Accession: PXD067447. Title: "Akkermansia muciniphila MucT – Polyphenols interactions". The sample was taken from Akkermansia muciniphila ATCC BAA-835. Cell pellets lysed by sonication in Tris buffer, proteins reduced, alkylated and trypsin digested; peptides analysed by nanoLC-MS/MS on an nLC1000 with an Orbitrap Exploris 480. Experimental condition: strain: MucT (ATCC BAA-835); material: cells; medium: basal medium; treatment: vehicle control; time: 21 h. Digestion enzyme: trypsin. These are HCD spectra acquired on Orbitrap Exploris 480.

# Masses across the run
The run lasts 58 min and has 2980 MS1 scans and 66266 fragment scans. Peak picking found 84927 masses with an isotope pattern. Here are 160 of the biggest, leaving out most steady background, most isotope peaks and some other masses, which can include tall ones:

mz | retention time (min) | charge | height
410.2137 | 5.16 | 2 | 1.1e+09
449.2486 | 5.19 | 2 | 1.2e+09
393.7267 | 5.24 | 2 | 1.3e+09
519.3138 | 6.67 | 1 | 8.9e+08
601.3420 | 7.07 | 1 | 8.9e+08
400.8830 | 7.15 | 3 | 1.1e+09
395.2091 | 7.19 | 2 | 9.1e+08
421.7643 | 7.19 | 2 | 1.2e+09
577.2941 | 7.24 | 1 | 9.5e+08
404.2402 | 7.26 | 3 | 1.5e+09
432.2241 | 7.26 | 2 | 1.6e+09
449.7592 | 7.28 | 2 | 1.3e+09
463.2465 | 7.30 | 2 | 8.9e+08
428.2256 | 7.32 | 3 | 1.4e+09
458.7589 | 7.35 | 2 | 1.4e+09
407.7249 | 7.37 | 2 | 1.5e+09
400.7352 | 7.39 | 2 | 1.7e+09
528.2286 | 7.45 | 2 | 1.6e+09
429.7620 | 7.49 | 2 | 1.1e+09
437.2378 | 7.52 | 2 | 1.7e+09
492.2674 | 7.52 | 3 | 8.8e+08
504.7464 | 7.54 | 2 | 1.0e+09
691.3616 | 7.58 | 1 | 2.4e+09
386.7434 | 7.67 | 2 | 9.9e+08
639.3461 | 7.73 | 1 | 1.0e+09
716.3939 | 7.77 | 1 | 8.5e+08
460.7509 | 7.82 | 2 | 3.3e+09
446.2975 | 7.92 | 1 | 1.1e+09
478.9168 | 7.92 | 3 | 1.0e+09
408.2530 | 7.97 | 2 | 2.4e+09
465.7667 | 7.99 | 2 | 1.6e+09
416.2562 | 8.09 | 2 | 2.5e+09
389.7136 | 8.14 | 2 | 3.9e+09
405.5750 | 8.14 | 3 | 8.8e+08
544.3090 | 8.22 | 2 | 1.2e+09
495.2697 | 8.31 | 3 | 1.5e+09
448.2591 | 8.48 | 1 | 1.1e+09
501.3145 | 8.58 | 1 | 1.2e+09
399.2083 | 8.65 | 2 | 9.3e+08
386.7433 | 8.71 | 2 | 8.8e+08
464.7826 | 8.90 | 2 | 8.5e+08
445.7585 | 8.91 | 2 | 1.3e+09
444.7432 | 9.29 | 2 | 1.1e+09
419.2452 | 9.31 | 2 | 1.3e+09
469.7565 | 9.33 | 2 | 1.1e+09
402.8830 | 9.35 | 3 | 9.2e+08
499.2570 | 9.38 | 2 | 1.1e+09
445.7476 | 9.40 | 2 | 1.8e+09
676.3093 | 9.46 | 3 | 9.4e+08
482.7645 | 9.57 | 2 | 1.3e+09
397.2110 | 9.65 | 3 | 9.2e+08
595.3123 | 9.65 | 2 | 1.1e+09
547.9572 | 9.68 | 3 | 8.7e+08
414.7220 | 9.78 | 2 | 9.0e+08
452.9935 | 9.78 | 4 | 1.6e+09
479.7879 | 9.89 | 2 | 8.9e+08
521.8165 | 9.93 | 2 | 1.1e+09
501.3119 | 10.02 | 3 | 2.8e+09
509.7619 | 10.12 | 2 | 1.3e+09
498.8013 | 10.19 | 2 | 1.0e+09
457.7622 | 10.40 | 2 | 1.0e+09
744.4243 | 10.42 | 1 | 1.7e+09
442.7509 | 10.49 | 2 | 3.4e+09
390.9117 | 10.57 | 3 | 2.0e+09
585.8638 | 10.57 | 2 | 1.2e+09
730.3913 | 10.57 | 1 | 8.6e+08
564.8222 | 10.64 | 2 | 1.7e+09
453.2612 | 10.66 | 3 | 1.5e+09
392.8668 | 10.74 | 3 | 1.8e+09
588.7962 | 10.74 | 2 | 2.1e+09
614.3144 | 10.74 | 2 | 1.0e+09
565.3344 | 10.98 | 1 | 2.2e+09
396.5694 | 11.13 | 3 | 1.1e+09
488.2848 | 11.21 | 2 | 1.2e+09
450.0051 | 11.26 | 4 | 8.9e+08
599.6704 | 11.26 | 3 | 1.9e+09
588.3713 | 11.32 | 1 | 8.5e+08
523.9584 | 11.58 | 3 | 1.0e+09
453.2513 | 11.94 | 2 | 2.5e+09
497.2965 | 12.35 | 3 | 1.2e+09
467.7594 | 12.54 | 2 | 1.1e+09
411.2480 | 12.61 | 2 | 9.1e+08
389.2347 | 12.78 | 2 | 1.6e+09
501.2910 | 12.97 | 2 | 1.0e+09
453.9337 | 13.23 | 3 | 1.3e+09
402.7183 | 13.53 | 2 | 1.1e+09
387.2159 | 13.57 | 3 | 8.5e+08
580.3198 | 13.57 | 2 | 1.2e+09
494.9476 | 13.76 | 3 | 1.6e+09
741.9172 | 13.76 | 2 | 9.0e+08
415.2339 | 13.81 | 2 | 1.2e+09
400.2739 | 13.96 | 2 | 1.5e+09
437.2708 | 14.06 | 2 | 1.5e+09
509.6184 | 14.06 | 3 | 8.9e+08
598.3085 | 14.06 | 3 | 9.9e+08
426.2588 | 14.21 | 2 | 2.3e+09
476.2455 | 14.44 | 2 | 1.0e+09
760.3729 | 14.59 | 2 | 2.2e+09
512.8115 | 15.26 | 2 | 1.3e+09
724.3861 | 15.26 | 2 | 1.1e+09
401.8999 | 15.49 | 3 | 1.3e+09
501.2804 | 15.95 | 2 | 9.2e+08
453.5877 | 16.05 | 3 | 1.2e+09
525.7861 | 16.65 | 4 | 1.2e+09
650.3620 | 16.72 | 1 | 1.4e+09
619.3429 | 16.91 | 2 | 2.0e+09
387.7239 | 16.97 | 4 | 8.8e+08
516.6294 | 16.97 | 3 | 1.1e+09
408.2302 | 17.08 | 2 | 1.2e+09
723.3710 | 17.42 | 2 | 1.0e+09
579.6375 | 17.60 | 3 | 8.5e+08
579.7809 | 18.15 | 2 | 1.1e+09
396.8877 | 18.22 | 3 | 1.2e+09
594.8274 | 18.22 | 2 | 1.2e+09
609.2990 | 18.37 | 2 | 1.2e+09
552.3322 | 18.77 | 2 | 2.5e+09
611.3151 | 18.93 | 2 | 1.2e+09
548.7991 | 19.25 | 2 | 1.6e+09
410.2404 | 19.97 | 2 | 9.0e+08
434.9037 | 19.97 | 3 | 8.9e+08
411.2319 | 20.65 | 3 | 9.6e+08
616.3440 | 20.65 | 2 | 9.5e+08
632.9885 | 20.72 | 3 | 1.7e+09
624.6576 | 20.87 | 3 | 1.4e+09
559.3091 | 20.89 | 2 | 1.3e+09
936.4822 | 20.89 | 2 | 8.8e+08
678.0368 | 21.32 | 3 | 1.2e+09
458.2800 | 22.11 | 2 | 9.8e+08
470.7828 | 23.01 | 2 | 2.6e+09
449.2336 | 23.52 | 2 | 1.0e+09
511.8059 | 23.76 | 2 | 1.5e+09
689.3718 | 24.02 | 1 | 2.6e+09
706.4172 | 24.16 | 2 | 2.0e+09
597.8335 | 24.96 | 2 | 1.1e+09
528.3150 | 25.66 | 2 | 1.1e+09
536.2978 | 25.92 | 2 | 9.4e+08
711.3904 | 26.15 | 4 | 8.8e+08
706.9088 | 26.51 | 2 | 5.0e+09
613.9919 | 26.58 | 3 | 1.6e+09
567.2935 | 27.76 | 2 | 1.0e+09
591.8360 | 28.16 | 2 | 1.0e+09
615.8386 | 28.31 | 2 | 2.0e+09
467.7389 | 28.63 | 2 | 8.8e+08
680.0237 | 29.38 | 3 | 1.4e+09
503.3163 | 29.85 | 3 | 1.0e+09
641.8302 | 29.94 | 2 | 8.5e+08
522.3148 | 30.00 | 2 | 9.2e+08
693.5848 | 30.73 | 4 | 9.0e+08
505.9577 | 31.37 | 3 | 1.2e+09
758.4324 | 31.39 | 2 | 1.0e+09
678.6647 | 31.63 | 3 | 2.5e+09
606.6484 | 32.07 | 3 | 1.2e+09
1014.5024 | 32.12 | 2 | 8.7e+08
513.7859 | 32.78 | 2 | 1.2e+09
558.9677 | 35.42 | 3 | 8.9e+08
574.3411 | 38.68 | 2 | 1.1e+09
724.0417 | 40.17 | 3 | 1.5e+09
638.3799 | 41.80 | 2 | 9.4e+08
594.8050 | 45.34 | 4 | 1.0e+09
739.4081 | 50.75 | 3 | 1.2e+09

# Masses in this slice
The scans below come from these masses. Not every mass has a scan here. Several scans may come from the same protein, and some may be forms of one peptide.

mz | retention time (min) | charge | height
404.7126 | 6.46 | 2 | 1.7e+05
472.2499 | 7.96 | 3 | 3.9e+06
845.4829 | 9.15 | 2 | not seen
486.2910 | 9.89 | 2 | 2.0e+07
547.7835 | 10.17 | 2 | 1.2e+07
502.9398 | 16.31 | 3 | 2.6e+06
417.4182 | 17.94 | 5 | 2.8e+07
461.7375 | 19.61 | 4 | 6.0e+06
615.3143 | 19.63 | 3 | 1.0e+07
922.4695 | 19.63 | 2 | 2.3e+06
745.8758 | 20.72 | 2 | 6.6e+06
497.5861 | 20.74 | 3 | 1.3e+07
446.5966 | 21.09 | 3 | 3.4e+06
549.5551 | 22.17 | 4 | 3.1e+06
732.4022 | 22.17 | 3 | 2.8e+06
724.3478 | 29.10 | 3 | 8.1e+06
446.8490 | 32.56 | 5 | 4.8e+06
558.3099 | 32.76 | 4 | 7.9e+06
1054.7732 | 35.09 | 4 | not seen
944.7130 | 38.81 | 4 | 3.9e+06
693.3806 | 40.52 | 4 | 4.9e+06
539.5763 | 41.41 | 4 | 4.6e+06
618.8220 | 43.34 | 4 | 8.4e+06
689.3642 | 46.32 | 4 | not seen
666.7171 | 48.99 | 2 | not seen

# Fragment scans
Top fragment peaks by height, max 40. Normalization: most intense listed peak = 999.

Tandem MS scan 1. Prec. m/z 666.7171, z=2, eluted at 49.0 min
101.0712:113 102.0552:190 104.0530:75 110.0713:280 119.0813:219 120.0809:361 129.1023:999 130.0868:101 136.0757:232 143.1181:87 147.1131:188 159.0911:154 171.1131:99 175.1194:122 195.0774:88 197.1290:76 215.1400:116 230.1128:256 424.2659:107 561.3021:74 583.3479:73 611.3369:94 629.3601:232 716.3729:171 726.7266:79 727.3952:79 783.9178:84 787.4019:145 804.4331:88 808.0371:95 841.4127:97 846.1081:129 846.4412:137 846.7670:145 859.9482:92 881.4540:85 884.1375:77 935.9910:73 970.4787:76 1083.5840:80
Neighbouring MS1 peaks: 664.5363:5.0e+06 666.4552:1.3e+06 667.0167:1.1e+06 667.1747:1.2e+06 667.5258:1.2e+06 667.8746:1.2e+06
Interpretation: unidentified

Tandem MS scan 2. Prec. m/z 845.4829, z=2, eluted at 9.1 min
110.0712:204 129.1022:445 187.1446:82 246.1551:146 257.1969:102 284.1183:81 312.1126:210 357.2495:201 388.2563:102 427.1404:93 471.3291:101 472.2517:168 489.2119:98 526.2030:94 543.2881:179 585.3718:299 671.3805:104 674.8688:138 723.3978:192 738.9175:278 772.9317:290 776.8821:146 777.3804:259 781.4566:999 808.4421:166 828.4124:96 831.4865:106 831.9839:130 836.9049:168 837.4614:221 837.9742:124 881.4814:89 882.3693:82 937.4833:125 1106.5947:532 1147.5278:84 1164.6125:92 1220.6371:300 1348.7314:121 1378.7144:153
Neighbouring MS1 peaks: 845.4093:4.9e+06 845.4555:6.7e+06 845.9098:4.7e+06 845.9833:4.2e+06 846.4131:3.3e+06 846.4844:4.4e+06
Interpretation: no peptide assigned

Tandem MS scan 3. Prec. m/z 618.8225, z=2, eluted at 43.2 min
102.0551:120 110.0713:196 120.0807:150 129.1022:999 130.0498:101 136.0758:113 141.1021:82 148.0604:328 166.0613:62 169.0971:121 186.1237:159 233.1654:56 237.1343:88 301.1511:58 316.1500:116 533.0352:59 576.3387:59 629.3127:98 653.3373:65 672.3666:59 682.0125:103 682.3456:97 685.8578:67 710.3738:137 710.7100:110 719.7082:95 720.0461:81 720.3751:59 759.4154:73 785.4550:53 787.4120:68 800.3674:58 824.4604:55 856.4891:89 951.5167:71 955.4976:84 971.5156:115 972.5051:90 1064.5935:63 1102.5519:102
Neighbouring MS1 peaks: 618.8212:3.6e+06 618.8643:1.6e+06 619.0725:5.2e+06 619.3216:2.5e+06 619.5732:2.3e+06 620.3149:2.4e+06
Interpretation: unidentified
Part of the spectrum fits: GKDAYQHLTDKIMDAIRSLPAE/4 at m/z 618.82, with y1+ 148.06, b2+ 186.12, b3+ 301.15, y3+ 316.15, y6+ 672.37, y7+ 785.46, b7+ 800.37, y8+ 856.49, y9+ 971.52, y10+ 1102.55

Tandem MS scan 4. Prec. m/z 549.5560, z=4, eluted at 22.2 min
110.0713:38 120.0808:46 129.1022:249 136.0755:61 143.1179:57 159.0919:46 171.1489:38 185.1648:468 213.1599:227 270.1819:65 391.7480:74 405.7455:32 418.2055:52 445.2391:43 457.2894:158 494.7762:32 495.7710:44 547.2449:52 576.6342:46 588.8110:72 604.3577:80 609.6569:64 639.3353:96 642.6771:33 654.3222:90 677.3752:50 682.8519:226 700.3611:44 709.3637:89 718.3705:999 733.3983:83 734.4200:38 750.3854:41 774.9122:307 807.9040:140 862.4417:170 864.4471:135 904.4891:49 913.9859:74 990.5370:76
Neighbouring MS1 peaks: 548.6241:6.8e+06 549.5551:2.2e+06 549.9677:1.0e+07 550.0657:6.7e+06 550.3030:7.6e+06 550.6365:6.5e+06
Interpretation: VGLVVIDEQHKFGVNQREK 90%
Protein: Probable DNA 3'-5' helicase RecG (Amuc_1212, B2URF2)
Fragment annotation:
110.0713 38 Imm-H
120.0808 46 Imm-F
129.1022 249 a2+
136.0755 61 unknown
143.1179 57 unknown
159.0919 46 unknown
171.1489 38 unknown
185.1648 468 unknown
213.1599 227 unknown
270.1819 65 b3+
391.7480 74 unknown
405.7455 32 unknown
418.2055 52 unknown
445.2391 43 unknown
457.2894 158 unknown
494.7762 32 unknown
495.7710 44 unknown
547.2449 52 unknown
576.6342 46 y14+++
588.8110 72 unknown
604.3577 80 unknown
609.6569 64 y15+++
639.3353 96 unknown
642.6771 33 y16+++
654.3222 90 unknown
677.3752 50 unknown
682.8519 226 unknown
700.3611 44 unknown
709.3637 89 unknown
718.3705 999 unknown
733.3983 83 unknown
734.4200 38 unknown
750.3854 41 y12++
774.9122 307 unknown
807.9040 140 y13++
862.4417 170 unknown
864.4471 135 y14++
904.4891 49 unknown
913.9859 74 y15++
990.5370 76 unknown
Probable co-eluting peptide: VLASTWKEEFPGRK/3 at m/z 549.97, with b2+ 213.16, y4+ 457.29, y5+ 604.36, y6+ 733.40, y7+ 862.44, y8+ 990.54

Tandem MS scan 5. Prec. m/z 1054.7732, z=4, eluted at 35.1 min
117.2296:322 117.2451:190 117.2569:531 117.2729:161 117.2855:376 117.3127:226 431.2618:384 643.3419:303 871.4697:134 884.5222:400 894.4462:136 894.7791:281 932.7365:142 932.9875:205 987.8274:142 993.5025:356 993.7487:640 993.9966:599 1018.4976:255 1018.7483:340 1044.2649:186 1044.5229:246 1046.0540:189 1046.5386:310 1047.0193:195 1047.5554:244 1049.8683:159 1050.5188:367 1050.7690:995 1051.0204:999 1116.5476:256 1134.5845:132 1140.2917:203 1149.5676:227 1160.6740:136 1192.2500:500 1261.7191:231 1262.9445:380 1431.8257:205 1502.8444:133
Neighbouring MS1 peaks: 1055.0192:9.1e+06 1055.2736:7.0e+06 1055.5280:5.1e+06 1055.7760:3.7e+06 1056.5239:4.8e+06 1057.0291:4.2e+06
Interpretation: MDQDRILYRGEAFTLTGNSLRQDAAHWAEVQPDGQVK 60%
Protein: CBM6 domain-containing protein (Amuc_1437, B2UKY6), if the peptide is right
Fragment annotation:
117.2296 322 unknown
117.2451 190 unknown
117.2569 531 unknown
117.2729 161 unknown
117.2855 376 unknown
117.3127 226 unknown
431.2618 384 y4+
643.3419 303 y6+
871.4697 134 unknown
884.5222 400 unknown
894.4462 136 b23+++
894.7791 281 b23+++ 13C
932.7365 142 unknown
932.9875 205 unknown
987.8274 142 unknown
993.5025 356 unknown
993.7487 640 unknown
993.9966 599 unknown
1018.4976 255 unknown
1018.7483 340 unknown
1044.2649 186 unknown
1044.5229 246 unknown
1046.0540 189 unknown
1046.5386 310 unknown
1047.0193 195 unknown
1047.5554 244 unknown
1049.8683 159 unknown
1050.5188 367 precursor-NH3++++
1050.7690 995 precursor-NH3++++ 13C
1051.0204 999 precursor-NH3++++ 13C2
1116.5476 256 y20-NH3++
1134.5845 132 unknown
1140.2917 203 unknown
1149.5676 227 unknown
1160.6740 136 unknown
1192.2500 500 unknown
1261.7191 231 unknown
1262.9445 380 unknown
1431.8257 205 unknown
1502.8444 133 unknown

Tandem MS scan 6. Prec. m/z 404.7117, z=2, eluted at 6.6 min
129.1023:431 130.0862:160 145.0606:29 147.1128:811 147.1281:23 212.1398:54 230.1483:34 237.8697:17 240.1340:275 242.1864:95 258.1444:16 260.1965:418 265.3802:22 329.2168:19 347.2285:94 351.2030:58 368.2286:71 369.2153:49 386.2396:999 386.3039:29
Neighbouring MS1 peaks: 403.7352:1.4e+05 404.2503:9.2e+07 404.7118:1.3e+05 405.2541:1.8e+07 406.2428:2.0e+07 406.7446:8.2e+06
Interpretation: no reliable match

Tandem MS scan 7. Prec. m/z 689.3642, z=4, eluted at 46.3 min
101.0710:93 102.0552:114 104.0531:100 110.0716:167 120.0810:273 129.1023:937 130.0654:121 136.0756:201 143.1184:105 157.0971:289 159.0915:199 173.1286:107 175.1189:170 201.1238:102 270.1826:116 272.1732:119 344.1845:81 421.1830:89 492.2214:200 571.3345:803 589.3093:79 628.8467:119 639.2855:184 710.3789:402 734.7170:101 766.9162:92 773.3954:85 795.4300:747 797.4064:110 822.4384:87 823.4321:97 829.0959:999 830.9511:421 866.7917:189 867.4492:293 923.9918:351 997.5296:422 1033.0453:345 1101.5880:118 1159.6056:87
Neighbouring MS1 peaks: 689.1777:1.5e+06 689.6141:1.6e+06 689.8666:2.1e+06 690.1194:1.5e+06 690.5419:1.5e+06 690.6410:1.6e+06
Interpretation: GVLPADHAFWAGLYDQRGWVNILR 99%
Protein: Tetratricopeptide TPR_2 repeat protein (Amuc_1716, B2UMH8)
Fragment annotation:
101.0710 93 Imm-Q
102.0552 114 unknown
104.0531 100 unknown
110.0716 167 Imm-H
120.0810 273 Imm-F
129.1023 937 a2+
130.0654 121 unknown
136.0756 201 Imm-Y
143.1184 105 unknown
157.0971 289 b2+
159.0915 199 Imm-W
173.1286 107 unknown
175.1189 170 y1+
201.1238 102 unknown
270.1826 116 b3+
272.1732 119 unknown
344.1845 81 unknown
421.1830 89 int(PADH)
492.2214 200 int(PADHA)
571.3345 803 y9++
589.3093 79 unknown
628.8467 119 y10++
639.2855 184 int(PADHAF)
710.3789 402 y11++
734.7170 101 y18+++
766.9162 92 y12++
773.3954 85 unknown
795.4300 747 y13++
797.4064 110 unknown
822.4384 87 y14-NH3++
823.4321 97 unknown
829.0959 999 y21+++
830.9511 421 y14++
866.7917 189 y22+++
867.4492 293 unknown
923.9918 351 y15++
997.5296 422 y16++
1033.0453 345 y17++
1101.5880 118 y18++
1159.6056 87 unknown

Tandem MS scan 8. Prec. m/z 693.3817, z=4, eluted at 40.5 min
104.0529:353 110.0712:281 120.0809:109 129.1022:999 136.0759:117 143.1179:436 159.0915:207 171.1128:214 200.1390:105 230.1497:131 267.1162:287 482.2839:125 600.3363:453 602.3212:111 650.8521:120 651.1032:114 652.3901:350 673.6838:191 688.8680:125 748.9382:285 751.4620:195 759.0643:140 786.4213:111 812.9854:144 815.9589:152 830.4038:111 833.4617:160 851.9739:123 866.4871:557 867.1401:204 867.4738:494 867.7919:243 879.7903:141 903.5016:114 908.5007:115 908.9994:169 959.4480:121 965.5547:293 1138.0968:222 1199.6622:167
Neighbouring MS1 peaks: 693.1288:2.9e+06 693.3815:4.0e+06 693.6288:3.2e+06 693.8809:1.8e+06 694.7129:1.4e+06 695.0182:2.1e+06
Interpretation: AVTKEWDEWKALLPHVDVGLLHGR at M+1 99%
Protein: Probable DNA 3'-5' helicase RecG (Amuc_1212, B2URF2)
Fragment annotation:
104.0529 353 unknown
110.0712 281 Imm-H
120.0809 109 unknown
129.1022 999 unknown
136.0759 117 unknown
143.1179 436 a2+
159.0915 207 Imm-W
171.1128 214 b2+
200.1390 105 int(KA)
230.1497 131 int(TK)
267.1162 287 unknown
482.2839 125 y4+
600.3363 453 y11++
602.3212 111 b15+++
650.8521 120 unknown
651.1032 114 unknown
652.3901 350 y6+
673.6838 191 b17+++
688.8680 125 precursor-NH3++++
748.9382 285 y14++
751.4620 195 y7+
759.0643 140 unknown
786.4213 111 unknown
812.9854 144 y15++
815.9589 152 unknown
830.4038 111 b7+
833.4617 160 unknown
851.9739 123 unknown
866.4871 557 y8+
867.1401 204 y22+++
867.4738 494 y22+++ 13C
867.7919 243 unknown
879.7903 141 unknown
903.5016 114 unknown
908.5007 115 unknown
908.9994 169 unknown
959.4480 121 b8+
965.5547 293 y9+
1138.0968 222 unknown
1199.6622 167 y11+

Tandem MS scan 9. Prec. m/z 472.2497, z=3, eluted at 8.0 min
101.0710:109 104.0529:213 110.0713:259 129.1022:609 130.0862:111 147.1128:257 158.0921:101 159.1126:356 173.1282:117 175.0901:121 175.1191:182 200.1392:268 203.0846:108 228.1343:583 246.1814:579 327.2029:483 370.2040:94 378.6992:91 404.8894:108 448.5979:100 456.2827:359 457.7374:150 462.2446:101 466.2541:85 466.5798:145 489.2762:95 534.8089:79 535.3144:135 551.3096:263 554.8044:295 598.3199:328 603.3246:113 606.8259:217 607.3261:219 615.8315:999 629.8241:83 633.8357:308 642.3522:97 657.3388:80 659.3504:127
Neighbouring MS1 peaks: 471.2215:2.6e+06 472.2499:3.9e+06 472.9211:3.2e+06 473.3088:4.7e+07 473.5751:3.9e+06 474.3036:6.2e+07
Interpretation: MASPGRRPSVNSR 65%
Protein: Tetratricopeptide TPR_2 repeat protein (Amuc_1716, B2UMH8), if the peptide is right
Fragment annotation:
101.0710 109 unknown
104.0529 213 Imm-M
110.0713 259 unknown
129.1022 609 unknown
130.0862 111 unknown
147.1128 257 unknown
158.0921 101 y1-NH3+
159.1126 356 unknown
173.1282 117 unknown
175.0901 121 a2+
175.1191 182 y1+
200.1392 268 unknown
203.0846 108 b2+
228.1343 583 unknown
246.1814 579 unknown
327.2029 483 unknown
370.2040 94 unknown
378.6992 91 b7++
404.8894 108 y11+++
448.5979 100 unknown
456.2827 359 unknown
457.7374 150 unknown
462.2446 101 unknown
466.2541 85 precursor-H2O+++
466.5798 145 precursor-NH3+++
489.2762 95 unknown
534.8089 79 unknown
535.3144 135 unknown
551.3096 263 unknown
554.8044 295 y10-NH3++
598.3199 328 y11-NH3++
603.3246 113 unknown
606.8259 217 y11++
607.3261 219 y11++ 13C
615.8315 999 unknown
629.8241 83 unknown
633.8357 308 y12-NH3++
642.3522 97 y12++
657.3388 80 unknown
659.3504 127 y6+

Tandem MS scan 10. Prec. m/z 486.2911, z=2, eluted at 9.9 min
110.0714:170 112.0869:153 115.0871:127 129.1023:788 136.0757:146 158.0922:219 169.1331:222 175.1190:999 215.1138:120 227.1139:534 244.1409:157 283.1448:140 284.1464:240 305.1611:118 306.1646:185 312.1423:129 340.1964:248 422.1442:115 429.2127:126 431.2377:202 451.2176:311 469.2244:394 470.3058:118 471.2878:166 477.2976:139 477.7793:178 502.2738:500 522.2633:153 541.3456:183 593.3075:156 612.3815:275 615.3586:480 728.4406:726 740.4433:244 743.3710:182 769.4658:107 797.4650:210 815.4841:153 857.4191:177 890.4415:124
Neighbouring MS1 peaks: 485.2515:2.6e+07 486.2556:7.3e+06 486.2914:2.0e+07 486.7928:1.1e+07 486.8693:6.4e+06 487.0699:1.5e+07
Interpretation: SRLLAAQGR 99%
Protein: Tetratricopeptide TPR_2 repeat protein (Amuc_1716, B2UMH8)
Fragment annotation:
110.0714 170 unknown
112.0869 153 Imm-R-NH3
115.0871 127 unknown
129.1023 788 unknown
136.0757 146 unknown
158.0922 219 y1-NH3+
169.1331 222 unknown
175.1190 999 y1+
215.1138 120 y2-NH3+
227.1139 534 b2-NH3+
244.1409 157 b2+
283.1448 140 unknown
284.1464 240 unknown
305.1611 118 unknown
306.1646 185 unknown
312.1423 129 unknown
340.1964 248 b3-NH3+
422.1442 115 unknown
429.2127 126 unknown
431.2377 202 y4+
451.2176 311 unknown
469.2244 394 unknown
470.3058 118 b4+
471.2878 166 unknown
477.2976 139 unknown
477.7793 178 precursor-NH3++
502.2738 500 y5+
522.2633 153 unknown
541.3456 183 b5+
593.3075 156 unknown
612.3815 275 b6+
615.3586 480 y6+
728.4406 726 y7+
740.4433 244 b7+
743.3710 182 unknown
769.4658 107 a8+
797.4650 210 b8+
815.4841 153 unknown
857.4191 177 unknown
890.4415 124 unknown

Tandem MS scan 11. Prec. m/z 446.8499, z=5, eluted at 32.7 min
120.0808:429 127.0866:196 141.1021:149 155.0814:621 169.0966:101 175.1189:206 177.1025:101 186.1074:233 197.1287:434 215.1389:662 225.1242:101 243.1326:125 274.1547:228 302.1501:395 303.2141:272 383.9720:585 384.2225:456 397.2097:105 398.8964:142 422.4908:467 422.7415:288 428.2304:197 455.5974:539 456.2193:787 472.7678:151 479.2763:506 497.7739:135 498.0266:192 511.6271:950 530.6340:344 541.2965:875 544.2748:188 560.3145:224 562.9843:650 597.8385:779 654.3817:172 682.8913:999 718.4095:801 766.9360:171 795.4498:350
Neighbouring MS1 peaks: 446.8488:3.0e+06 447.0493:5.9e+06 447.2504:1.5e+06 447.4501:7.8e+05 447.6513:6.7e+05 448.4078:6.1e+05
Interpretation: ELPGFPGPAGLIHRLDGAEKR 99%
Protein: Uncharacterized protein (Amuc_1065, B2UR06)
Fragment annotation:
120.0808 429 Imm-F
127.0866 196 int(PG-CO)
141.1021 149 int(PA-CO)
155.0814 621 int(PG)
169.0966 101 int(PA)
175.1189 206 y1+
177.1025 101 unknown
186.1074 233 unknown
197.1287 434 unknown
215.1389 662 a2+
225.1242 101 b2-H2O+
243.1326 125 b2+
274.1547 228 unknown
302.1501 395 int(PGF)
303.2141 272 y2+
383.9720 585 unknown
384.2225 456 unknown
397.2097 105 b4+
398.8964 142 y10+++
422.4908 467 unknown
422.7415 288 unknown
428.2304 197 unknown
455.5974 539 y12+++
456.2193 787 unknown
472.7678 151 y8++
479.2763 506 y13+++
497.7739 135 unknown
498.0266 192 unknown
511.6271 950 y14+++
530.6340 344 y15+++
541.2965 875 y9++
544.2748 188 b5+
560.3145 224 y5+
562.9843 650 y16+++
597.8385 779 y10++
654.3817 172 y11++
682.8913 999 y12++
718.4095 801 y13++
766.9360 171 y14++
795.4498 350 y15++

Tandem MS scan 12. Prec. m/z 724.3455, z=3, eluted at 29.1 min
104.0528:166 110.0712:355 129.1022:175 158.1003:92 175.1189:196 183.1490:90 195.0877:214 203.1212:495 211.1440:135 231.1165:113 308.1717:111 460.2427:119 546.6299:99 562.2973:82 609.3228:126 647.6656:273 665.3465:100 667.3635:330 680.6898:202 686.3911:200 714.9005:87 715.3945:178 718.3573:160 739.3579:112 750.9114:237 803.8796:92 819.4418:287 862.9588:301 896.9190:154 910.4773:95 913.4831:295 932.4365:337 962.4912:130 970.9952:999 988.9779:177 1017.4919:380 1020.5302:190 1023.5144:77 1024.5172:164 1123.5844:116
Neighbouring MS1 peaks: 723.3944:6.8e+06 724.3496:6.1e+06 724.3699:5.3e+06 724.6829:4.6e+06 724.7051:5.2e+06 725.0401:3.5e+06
Interpretation: HGIAWESVEGADYYRVYR 90%
Protein: CBM6 domain-containing protein (Amuc_1437, B2UKY6)
Fragment annotation:
104.0528 166 unknown
110.0712 355 Imm-H
129.1022 175 unknown
158.1003 92 unknown
175.1189 196 y1+
183.1490 90 unknown
195.0877 214 b2+
203.1212 495 unknown
211.1440 135 unknown
231.1165 113 unknown
308.1717 111 b3+
460.2427 119 y6++
546.6299 99 unknown
562.2973 82 unknown
609.3228 126 unknown
647.6656 273 unknown
665.3465 100 unknown
667.3635 330 unknown
680.6898 202 unknown
686.3911 200 unknown
714.9005 87 unknown
715.3945 178 unknown
718.3573 160 unknown
739.3579 112 y12++
750.9114 237 unknown
803.8796 92 y13++
819.4418 287 unknown
862.9588 301 unknown
896.9190 154 y14++
910.4773 95 unknown
913.4831 295 unknown
932.4365 337 y15++
962.4912 130 unknown
970.9952 999 unknown
988.9779 177 y16++
1017.4919 380 y17++
1020.5302 190 unknown
1023.5144 77 unknown
1024.5172 164 unknown
1123.5844 116 unknown

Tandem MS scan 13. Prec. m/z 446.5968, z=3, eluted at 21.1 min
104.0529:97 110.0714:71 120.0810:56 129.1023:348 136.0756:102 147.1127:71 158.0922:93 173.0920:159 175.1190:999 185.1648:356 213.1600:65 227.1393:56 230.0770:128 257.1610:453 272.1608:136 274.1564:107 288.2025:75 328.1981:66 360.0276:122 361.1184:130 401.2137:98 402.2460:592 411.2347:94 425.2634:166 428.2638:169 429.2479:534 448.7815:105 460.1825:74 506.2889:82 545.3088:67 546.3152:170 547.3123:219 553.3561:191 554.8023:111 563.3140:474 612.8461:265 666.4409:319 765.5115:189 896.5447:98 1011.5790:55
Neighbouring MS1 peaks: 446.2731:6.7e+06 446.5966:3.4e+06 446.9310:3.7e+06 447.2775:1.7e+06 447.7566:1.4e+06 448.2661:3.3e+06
Interpretation: LVNDMVIKHLR 99%
Protein: CBM6 domain-containing protein (Amuc_1437, B2UKY6)
Fragment annotation:
104.0529 97 Imm-M
110.0714 71 Imm-H
120.0810 56 unknown
129.1023 348 unknown
136.0756 102 unknown
147.1127 71 unknown
158.0922 93 y1-NH3+
173.0920 159 unknown
175.1190 999 y1+
185.1648 356 a2+
213.1600 65 b2+
227.1393 56 unknown
230.0770 128 int(ND)
257.1610 453 unknown
272.1608 136 unknown
274.1564 107 unknown
288.2025 75 y2+
328.1981 66 unknown
360.0276 122 unknown
361.1184 130 int(NDM)
401.2137 98 unknown
402.2460 592 unknown
411.2347 94 unknown
425.2634 166 y3+
428.2638 169 unknown
429.2479 534 unknown
448.7815 105 y7++
460.1825 74 int(VNDM)
506.2889 82 y8++
545.3088 67 unknown
546.3152 170 unknown
547.3123 219 unknown
553.3561 191 y4+
554.8023 111 y9-NH3++
563.3140 474 y9++
612.8461 265 y10++
666.4409 319 y5+
765.5115 189 y6+
896.5447 98 y7+
1011.5790 55 y8+

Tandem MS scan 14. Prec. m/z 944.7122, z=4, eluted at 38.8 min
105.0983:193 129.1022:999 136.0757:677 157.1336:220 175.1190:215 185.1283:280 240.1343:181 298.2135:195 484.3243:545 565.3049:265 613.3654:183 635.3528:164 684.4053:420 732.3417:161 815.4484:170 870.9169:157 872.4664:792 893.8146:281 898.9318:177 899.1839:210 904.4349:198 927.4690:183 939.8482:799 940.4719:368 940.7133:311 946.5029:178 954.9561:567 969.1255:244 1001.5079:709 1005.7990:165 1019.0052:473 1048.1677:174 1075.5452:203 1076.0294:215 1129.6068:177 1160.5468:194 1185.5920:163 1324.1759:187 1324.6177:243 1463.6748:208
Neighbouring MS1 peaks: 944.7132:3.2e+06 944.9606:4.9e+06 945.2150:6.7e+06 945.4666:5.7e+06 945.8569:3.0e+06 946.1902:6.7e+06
Interpretation: ALLAEHQYTSAYDYLKTAEEGYEKEGMAEPLVR 99%
Protein: Tetratricopeptide TPR_2 repeat protein (Amuc_1716, B2UMH8)
Fragment annotation:
105.0983 193 unknown
129.1022 999 unknown
136.0757 677 Imm-Y
157.1336 220 a2+
175.1190 215 y1+
185.1283 280 b2+
240.1343 181 unknown
298.2135 195 b3+
484.3243 545 y4+
565.3049 265 y10++
613.3654 183 y5+
635.3528 164 b6+
684.4053 420 y6+
732.3417 161 b13++
815.4484 170 y7+
870.9169 157 unknown
872.4664 792 y8+
893.8146 281 unknown
898.9318 177 unknown
899.1839 210 unknown
904.4349 198 y16++
927.4690 183 unknown
939.8482 799 unknown
940.4719 368 unknown
940.7133 311 unknown
946.5029 178 unknown
954.9561 567 y17++
969.1255 244 unknown
1001.5079 709 y9+
1005.7990 165 unknown
1019.0052 473 y18++
1048.1677 174 unknown
1075.5452 203 y19++
1076.0294 215 b19-H2O++
1129.6068 177 y10+
1160.5468 194 unknown
1185.5920 163 b11+
1324.1759 187 unknown
1324.6177 243 unknown
1463.6748 208 b13+

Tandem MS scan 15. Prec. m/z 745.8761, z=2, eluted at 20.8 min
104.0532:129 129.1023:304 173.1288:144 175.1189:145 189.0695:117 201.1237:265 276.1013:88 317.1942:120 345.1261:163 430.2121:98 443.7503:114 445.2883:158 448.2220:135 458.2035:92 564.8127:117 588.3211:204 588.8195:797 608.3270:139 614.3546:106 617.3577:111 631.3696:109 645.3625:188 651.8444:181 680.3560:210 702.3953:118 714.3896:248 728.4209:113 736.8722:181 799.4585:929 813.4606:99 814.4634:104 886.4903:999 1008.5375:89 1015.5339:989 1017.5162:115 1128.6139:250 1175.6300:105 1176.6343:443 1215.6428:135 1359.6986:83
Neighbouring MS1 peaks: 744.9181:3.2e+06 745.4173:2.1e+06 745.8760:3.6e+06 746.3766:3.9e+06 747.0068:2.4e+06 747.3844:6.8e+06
Interpretation: MGSSLESPAWKAAR 99%
Protein: CBM6 domain-containing protein (Amuc_1437, B2UKY6)
Fragment annotation:
104.0532 129 Imm-M
129.1023 304 unknown
173.1288 144 int(SL-CO)
175.1189 145 y1+
189.0695 117 b2+
201.1237 265 int(SL)
276.1013 88 b3+
317.1942 120 y3+
345.1261 163 b4-H2O+
430.2121 98 unknown
443.7503 114 y8++
445.2883 158 y4+
448.2220 135 unknown
458.2035 92 b5-H2O+
564.8127 117 y10++
588.3211 204 unknown
588.8195 797 unknown
608.3270 139 y11++
614.3546 106 unknown
617.3577 111 unknown
631.3696 109 y5+
645.3625 188 unknown
651.8444 181 y12++
680.3560 210 y13++
702.3953 118 unknown
714.3896 248 unknown
728.4209 113 unknown
736.8722 181 precursor-H2O++
799.4585 929 y7+
813.4606 99 unknown
814.4634 104 unknown
886.4903 999 y8+
1008.5375 89 unknown
1015.5339 989 y9+
1017.5162 115 unknown
1128.6139 250 y10+
1175.6300 105 unknown
1176.6343 443 unknown
1215.6428 135 y11+
1359.6986 83 y13+

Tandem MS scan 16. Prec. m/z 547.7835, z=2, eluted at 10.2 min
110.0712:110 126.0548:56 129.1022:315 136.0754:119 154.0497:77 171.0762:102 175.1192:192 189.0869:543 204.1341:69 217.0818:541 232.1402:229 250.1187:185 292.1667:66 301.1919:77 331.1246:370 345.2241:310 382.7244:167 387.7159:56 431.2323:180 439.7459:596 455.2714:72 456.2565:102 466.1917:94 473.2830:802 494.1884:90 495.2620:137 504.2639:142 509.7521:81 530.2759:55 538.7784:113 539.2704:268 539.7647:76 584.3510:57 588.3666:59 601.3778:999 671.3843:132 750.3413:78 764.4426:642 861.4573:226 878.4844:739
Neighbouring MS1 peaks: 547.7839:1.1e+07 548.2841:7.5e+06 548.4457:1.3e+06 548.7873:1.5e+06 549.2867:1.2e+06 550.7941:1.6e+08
Interpretation: SENYKQLGR 99%
Protein: Tetratricopeptide TPR_2 repeat protein (Amuc_1716, B2UMH8)
Fragment annotation:
110.0712 110 unknown
126.0548 56 unknown
129.1022 315 unknown
136.0754 119 Imm-Y
154.0497 77 unknown
171.0762 102 unknown
175.1192 192 y1+
189.0869 543 a2+
204.1341 69 unknown
217.0818 541 b2+
232.1402 229 y2+
250.1187 185 unknown
292.1667 66 int(YK)
301.1919 77 y5++
331.1246 370 b3+
345.2241 310 y3+
382.7244 167 y6++
387.7159 56 unknown
431.2323 180 y7-NH3++
439.7459 596 y7++
455.2714 72 y4-H2O+
456.2565 102 y4-NH3+
466.1917 94 a4+
473.2830 802 y4+
494.1884 90 b4+
495.2620 137 y8-H2O++
504.2639 142 y8++
509.7521 81 unknown
530.2759 55 unknown
538.7784 113 precursor-H2O++
539.2704 268 precursor-NH3++
539.7647 76 unknown
584.3510 57 y5-NH3+
588.3666 59 unknown
601.3778 999 y5+
671.3843 132 unknown
750.3413 78 b6+
764.4426 642 y6+
861.4573 226 y7-NH3+
878.4844 739 y7+

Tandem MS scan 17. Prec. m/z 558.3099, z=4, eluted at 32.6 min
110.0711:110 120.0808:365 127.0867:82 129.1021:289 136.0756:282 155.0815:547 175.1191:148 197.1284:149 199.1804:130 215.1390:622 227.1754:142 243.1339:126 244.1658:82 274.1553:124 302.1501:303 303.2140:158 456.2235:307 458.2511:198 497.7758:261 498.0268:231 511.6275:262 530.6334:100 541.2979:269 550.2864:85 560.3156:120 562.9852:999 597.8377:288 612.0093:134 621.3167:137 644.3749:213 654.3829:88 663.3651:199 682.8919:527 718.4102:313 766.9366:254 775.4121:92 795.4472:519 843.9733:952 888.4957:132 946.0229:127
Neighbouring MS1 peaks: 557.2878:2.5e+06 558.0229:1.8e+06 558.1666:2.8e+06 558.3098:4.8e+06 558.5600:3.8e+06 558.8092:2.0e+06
The same neutral mass as scan 11, at another charge and at about the same time. The peaks in common include that scan's y11++, y12++, y13++, y14++, y14+++, y15++, y15+++ and y16+++.
Interpretation: ELPGFPGPAGLIHRLDGAEKR 99%
Protein: Uncharacterized protein (Amuc_1065, B2UR06)
Fragment annotation:
110.0711 110 Imm-H
120.0808 365 Imm-F
127.0867 82 int(PG-CO)
129.1021 289 unknown
136.0756 282 unknown
155.0815 547 int(PG)
175.1191 148 y1+
197.1284 149 unknown
199.1804 130 int(LI-CO)
215.1390 622 a2+
227.1754 142 int(LI)
243.1339 126 b2+
244.1658 82 unknown
274.1553 124 unknown
302.1501 303 int(PGF)
303.2140 158 y2+
456.2235 307 int(PGFPG)
458.2511 198 unknown
497.7758 261 y19++++
498.0268 231 y19++++ 13C
511.6275 262 y14+++
530.6334 100 y15+++
541.2979 269 y9++
550.2864 85 unknown
560.3156 120 y5+
562.9852 999 y16+++
597.8377 288 y10++
612.0093 134 y17+++
621.3167 137 unknown
644.3749 213 unknown
654.3829 88 y11++
663.3651 199 y19+++
682.8919 527 y12++
718.4102 313 y13++
766.9366 254 y14++
775.4121 92 unknown
795.4472 519 y15++
843.9733 952 y16++
888.4957 132 unknown
946.0229 127 y18++

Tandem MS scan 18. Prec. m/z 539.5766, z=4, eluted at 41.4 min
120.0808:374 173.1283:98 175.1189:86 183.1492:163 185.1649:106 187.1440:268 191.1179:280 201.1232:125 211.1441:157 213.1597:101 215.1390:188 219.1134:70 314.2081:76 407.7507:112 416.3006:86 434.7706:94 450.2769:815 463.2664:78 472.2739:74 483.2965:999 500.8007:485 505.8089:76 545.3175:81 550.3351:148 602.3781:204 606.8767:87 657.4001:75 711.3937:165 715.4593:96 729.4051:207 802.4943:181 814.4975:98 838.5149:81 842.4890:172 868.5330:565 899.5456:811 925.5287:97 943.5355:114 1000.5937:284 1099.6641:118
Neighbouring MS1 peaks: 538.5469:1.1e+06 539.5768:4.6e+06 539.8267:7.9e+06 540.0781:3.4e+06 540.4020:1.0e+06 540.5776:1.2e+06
Interpretation: AFGRIPSLTLVTPSLWLKR 99%
Protein: Glycosyl transferase group 1 (Amuc_0759, B2UQ60)
Fragment annotation:
120.0808 374 Imm-F
173.1283 98 int(SL-CO)
175.1189 86 y1+
183.1492 163 int(IP-CO)
185.1649 106 int(LV-CO)
187.1440 268 int(LT-CO)
191.1179 280 a2+
201.1232 125 int(SL)
211.1441 157 int(IP)
213.1597 101 int(LV)
215.1390 188 int(LT)
219.1134 70 b2+
314.2081 76 int(TLV)
407.7507 112 unknown
416.3006 86 y3+
434.7706 94 unknown
450.2769 815 y7++
463.2664 78 b9-H2O++
472.2739 74 b9++
483.2965 999 unknown
500.8007 485 y8++
505.8089 76 unknown
545.3175 81 b5+
550.3351 148 y9++
602.3781 204 y4+
606.8767 87 y10++
657.4001 75 y11++
711.3937 165 b7-H2O+
715.4593 96 y5+
729.4051 207 b7+
802.4943 181 y6+
814.4975 98 a8+
838.5149 81 unknown
842.4890 172 b8+
868.5330 565 unknown
899.5456 811 y7+
925.5287 97 b9-H2O+
943.5355 114 b9+
1000.5937 284 y8+
1099.6641 118 y9+

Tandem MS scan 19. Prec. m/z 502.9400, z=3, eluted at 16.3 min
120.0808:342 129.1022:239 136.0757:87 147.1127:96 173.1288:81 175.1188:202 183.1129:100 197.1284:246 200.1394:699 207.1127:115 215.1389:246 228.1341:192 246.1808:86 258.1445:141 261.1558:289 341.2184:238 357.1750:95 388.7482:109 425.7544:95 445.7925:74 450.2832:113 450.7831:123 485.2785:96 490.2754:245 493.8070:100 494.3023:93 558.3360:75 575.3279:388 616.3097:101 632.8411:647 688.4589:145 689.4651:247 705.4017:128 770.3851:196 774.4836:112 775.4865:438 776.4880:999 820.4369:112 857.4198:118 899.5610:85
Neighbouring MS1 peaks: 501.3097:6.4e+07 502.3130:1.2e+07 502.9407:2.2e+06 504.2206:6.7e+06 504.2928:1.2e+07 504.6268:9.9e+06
Interpretation: EIDGLEIHRTPAR 99%
Protein: Glycosyl transferase group 1 (Amuc_0759, B2UQ60)
Fragment annotation:
120.0808 342 unknown
129.1022 239 unknown
136.0757 87 unknown
147.1127 96 unknown
173.1288 81 unknown
175.1188 202 y1+
183.1129 100 unknown
197.1284 246 unknown
200.1394 699 unknown
207.1127 115 unknown
215.1389 246 a2+
228.1341 192 unknown
246.1808 86 unknown
258.1445 141 unknown
261.1558 289 unknown
341.2184 238 unknown
357.1750 95 unknown
388.7482 109 unknown
425.7544 95 y7++
445.7925 74 unknown
450.2832 113 unknown
450.7831 123 unknown
485.2785 96 unknown
490.2754 245 y8++
493.8070 100 unknown
494.3023 93 unknown
558.3360 75 unknown
575.3279 388 y10++
616.3097 101 unknown
632.8411 647 y11++
688.4589 145 unknown
689.4651 247 unknown
705.4017 128 unknown
770.3851 196 b7+
774.4836 112 unknown
775.4865 438 unknown
776.4880 999 unknown
820.4369 112 unknown
857.4198 118 unknown
899.5610 85 unknown

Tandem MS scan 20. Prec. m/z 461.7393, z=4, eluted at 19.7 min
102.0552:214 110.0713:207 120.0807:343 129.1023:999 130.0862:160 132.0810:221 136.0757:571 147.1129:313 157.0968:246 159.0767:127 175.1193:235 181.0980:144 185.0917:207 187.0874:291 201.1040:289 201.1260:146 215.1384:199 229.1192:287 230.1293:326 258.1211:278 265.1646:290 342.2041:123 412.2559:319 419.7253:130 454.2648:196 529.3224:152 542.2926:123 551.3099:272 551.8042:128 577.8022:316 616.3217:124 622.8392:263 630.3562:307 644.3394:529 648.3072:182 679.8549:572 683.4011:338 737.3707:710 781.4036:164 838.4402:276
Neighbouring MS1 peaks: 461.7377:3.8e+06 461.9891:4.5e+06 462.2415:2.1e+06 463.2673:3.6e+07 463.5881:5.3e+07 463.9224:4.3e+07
Interpretation: AWLDAGEGGKARENLEK 90%
Protein: Tetratricopeptide TPR_2 repeat protein (Amuc_1716, B2UMH8)
Fragment annotation:
102.0552 214 Imm-E
110.0713 207 unknown
120.0807 343 unknown
129.1023 999 y1-H2O+
130.0862 160 y1-NH3+
132.0810 221 unknown
136.0757 571 unknown
147.1129 313 y1+
157.0968 246 unknown
159.0767 127 unknown
175.1193 235 unknown
181.0980 144 unknown
185.0917 207 unknown
187.0874 291 unknown
201.1040 289 unknown
201.1260 146 unknown
215.1384 199 unknown
229.1192 287 unknown
230.1293 326 a2+
258.1211 278 b2+
265.1646 290 unknown
342.2041 123 unknown
412.2559 319 unknown
419.7253 130 unknown
454.2648 196 unknown
529.3224 152 unknown
542.2926 123 y10-H2O++
551.3099 272 y10++
551.8042 128 unknown
577.8022 316 unknown
616.3217 124 unknown
622.8392 263 unknown
630.3562 307 unknown
644.3394 529 y12++
648.3072 182 unknown
679.8549 572 y13++
683.4011 338 unknown
737.3707 710 y14++
781.4036 164 unknown
838.4402 276 unknown

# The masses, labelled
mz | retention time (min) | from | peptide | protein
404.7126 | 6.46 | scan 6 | unlabelled | -
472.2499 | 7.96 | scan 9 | MASPGRRPSVNSR (uncertain) | Tetratricopeptide TPR_2 repeat protein (B2UMH8), if the peptide is right
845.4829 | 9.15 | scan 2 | unlabelled | -
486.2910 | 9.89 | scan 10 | SRLLAAQGR | Tetratricopeptide TPR_2 repeat protein (B2UMH8)
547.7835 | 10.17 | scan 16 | SENYKQLGR | Tetratricopeptide TPR_2 repeat protein (B2UMH8)
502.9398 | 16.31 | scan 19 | EIDGLEIHRTPAR | Glycosyl transferase group 1 (B2UQ60)
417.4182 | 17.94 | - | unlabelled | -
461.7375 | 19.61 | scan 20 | AWLDAGEGGKARENLEK | Tetratricopeptide TPR_2 repeat protein (B2UMH8)
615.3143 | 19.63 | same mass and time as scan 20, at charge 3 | AWLDAGEGGKARENLEK | Tetratricopeptide TPR_2 repeat protein (B2UMH8)
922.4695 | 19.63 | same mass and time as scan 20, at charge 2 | AWLDAGEGGKARENLEK | Tetratricopeptide TPR_2 repeat protein (B2UMH8)
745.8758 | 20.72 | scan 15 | MGSSLESPAWKAAR | CBM6 domain-containing protein (B2UKY6)
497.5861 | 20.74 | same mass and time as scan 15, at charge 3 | MGSSLESPAWKAAR | CBM6 domain-containing protein (B2UKY6)
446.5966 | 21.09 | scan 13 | LVNDMVIKHLR | CBM6 domain-containing protein (B2UKY6)
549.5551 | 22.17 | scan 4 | VGLVVIDEQHKFGVNQREK | Probable DNA 3'-5' helicase RecG (B2URF2)
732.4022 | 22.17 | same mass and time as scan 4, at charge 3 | VGLVVIDEQHKFGVNQREK | Probable DNA 3'-5' helicase RecG (B2URF2)
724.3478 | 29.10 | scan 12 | HGIAWESVEGADYYRVYR | CBM6 domain-containing protein (B2UKY6)
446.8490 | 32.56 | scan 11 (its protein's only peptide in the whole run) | ELPGFPGPAGLIHRLDGAEKR | Uncharacterized protein (B2UR06) (rests on one peptide)
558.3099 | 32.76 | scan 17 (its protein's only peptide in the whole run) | ELPGFPGPAGLIHRLDGAEKR | Uncharacterized protein (B2UR06) (rests on one peptide)
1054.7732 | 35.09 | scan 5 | MDQDRILYRGEAFTLTGNSLRQDAAHWAEVQPDGQVK (uncertain) | CBM6 domain-containing protein (B2UKY6), if the peptide is right
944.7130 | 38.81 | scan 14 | ALLAEHQYTSAYDYLKTAEEGYEKEGMAEPLVR | Tetratricopeptide TPR_2 repeat protein (B2UMH8)
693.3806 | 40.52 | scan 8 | AVTKEWDEWKALLPHVDVGLLHGR at M+1 | Probable DNA 3'-5' helicase RecG (B2URF2)
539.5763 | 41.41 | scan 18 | AFGRIPSLTLVTPSLWLKR | Glycosyl transferase group 1 (B2UQ60)
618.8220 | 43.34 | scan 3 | unlabelled | -
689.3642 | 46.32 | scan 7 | GVLPADHAFWAGLYDQRGWVNILR | Tetratricopeptide TPR_2 repeat protein (B2UMH8)
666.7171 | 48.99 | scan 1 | unlabelled | -

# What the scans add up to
- Scans 4 and 8: 2 peptides of Probable DNA 3'-5' helicase RecG (Amuc_1212, B2URF2). These scans cover residues 398-416 and 505-528 of its 699 residues.
- Scans 7, 10, 14, 16 and 20: 5 peptides of Tetratricopeptide TPR_2 repeat protein (Amuc_1716, B2UMH8). These scans cover residues 149-181, 222-230, 336-359, 393-409 and 506-514 of its 555 residues. Scan 9 may belong here too.
- Scans 12, 13 and 15: 3 peptides of CBM6 domain-containing protein (Amuc_1437, B2UKY6). These scans cover residues 504-535 and 701-711 of its 716 residues. Scan 5 may belong here too.
- Scans 18 and 19: 2 peptides of Glycosyl transferase group 1 (Amuc_0759, B2UQ60). These scans cover residues 47-59 and 182-200 of its 424 residues.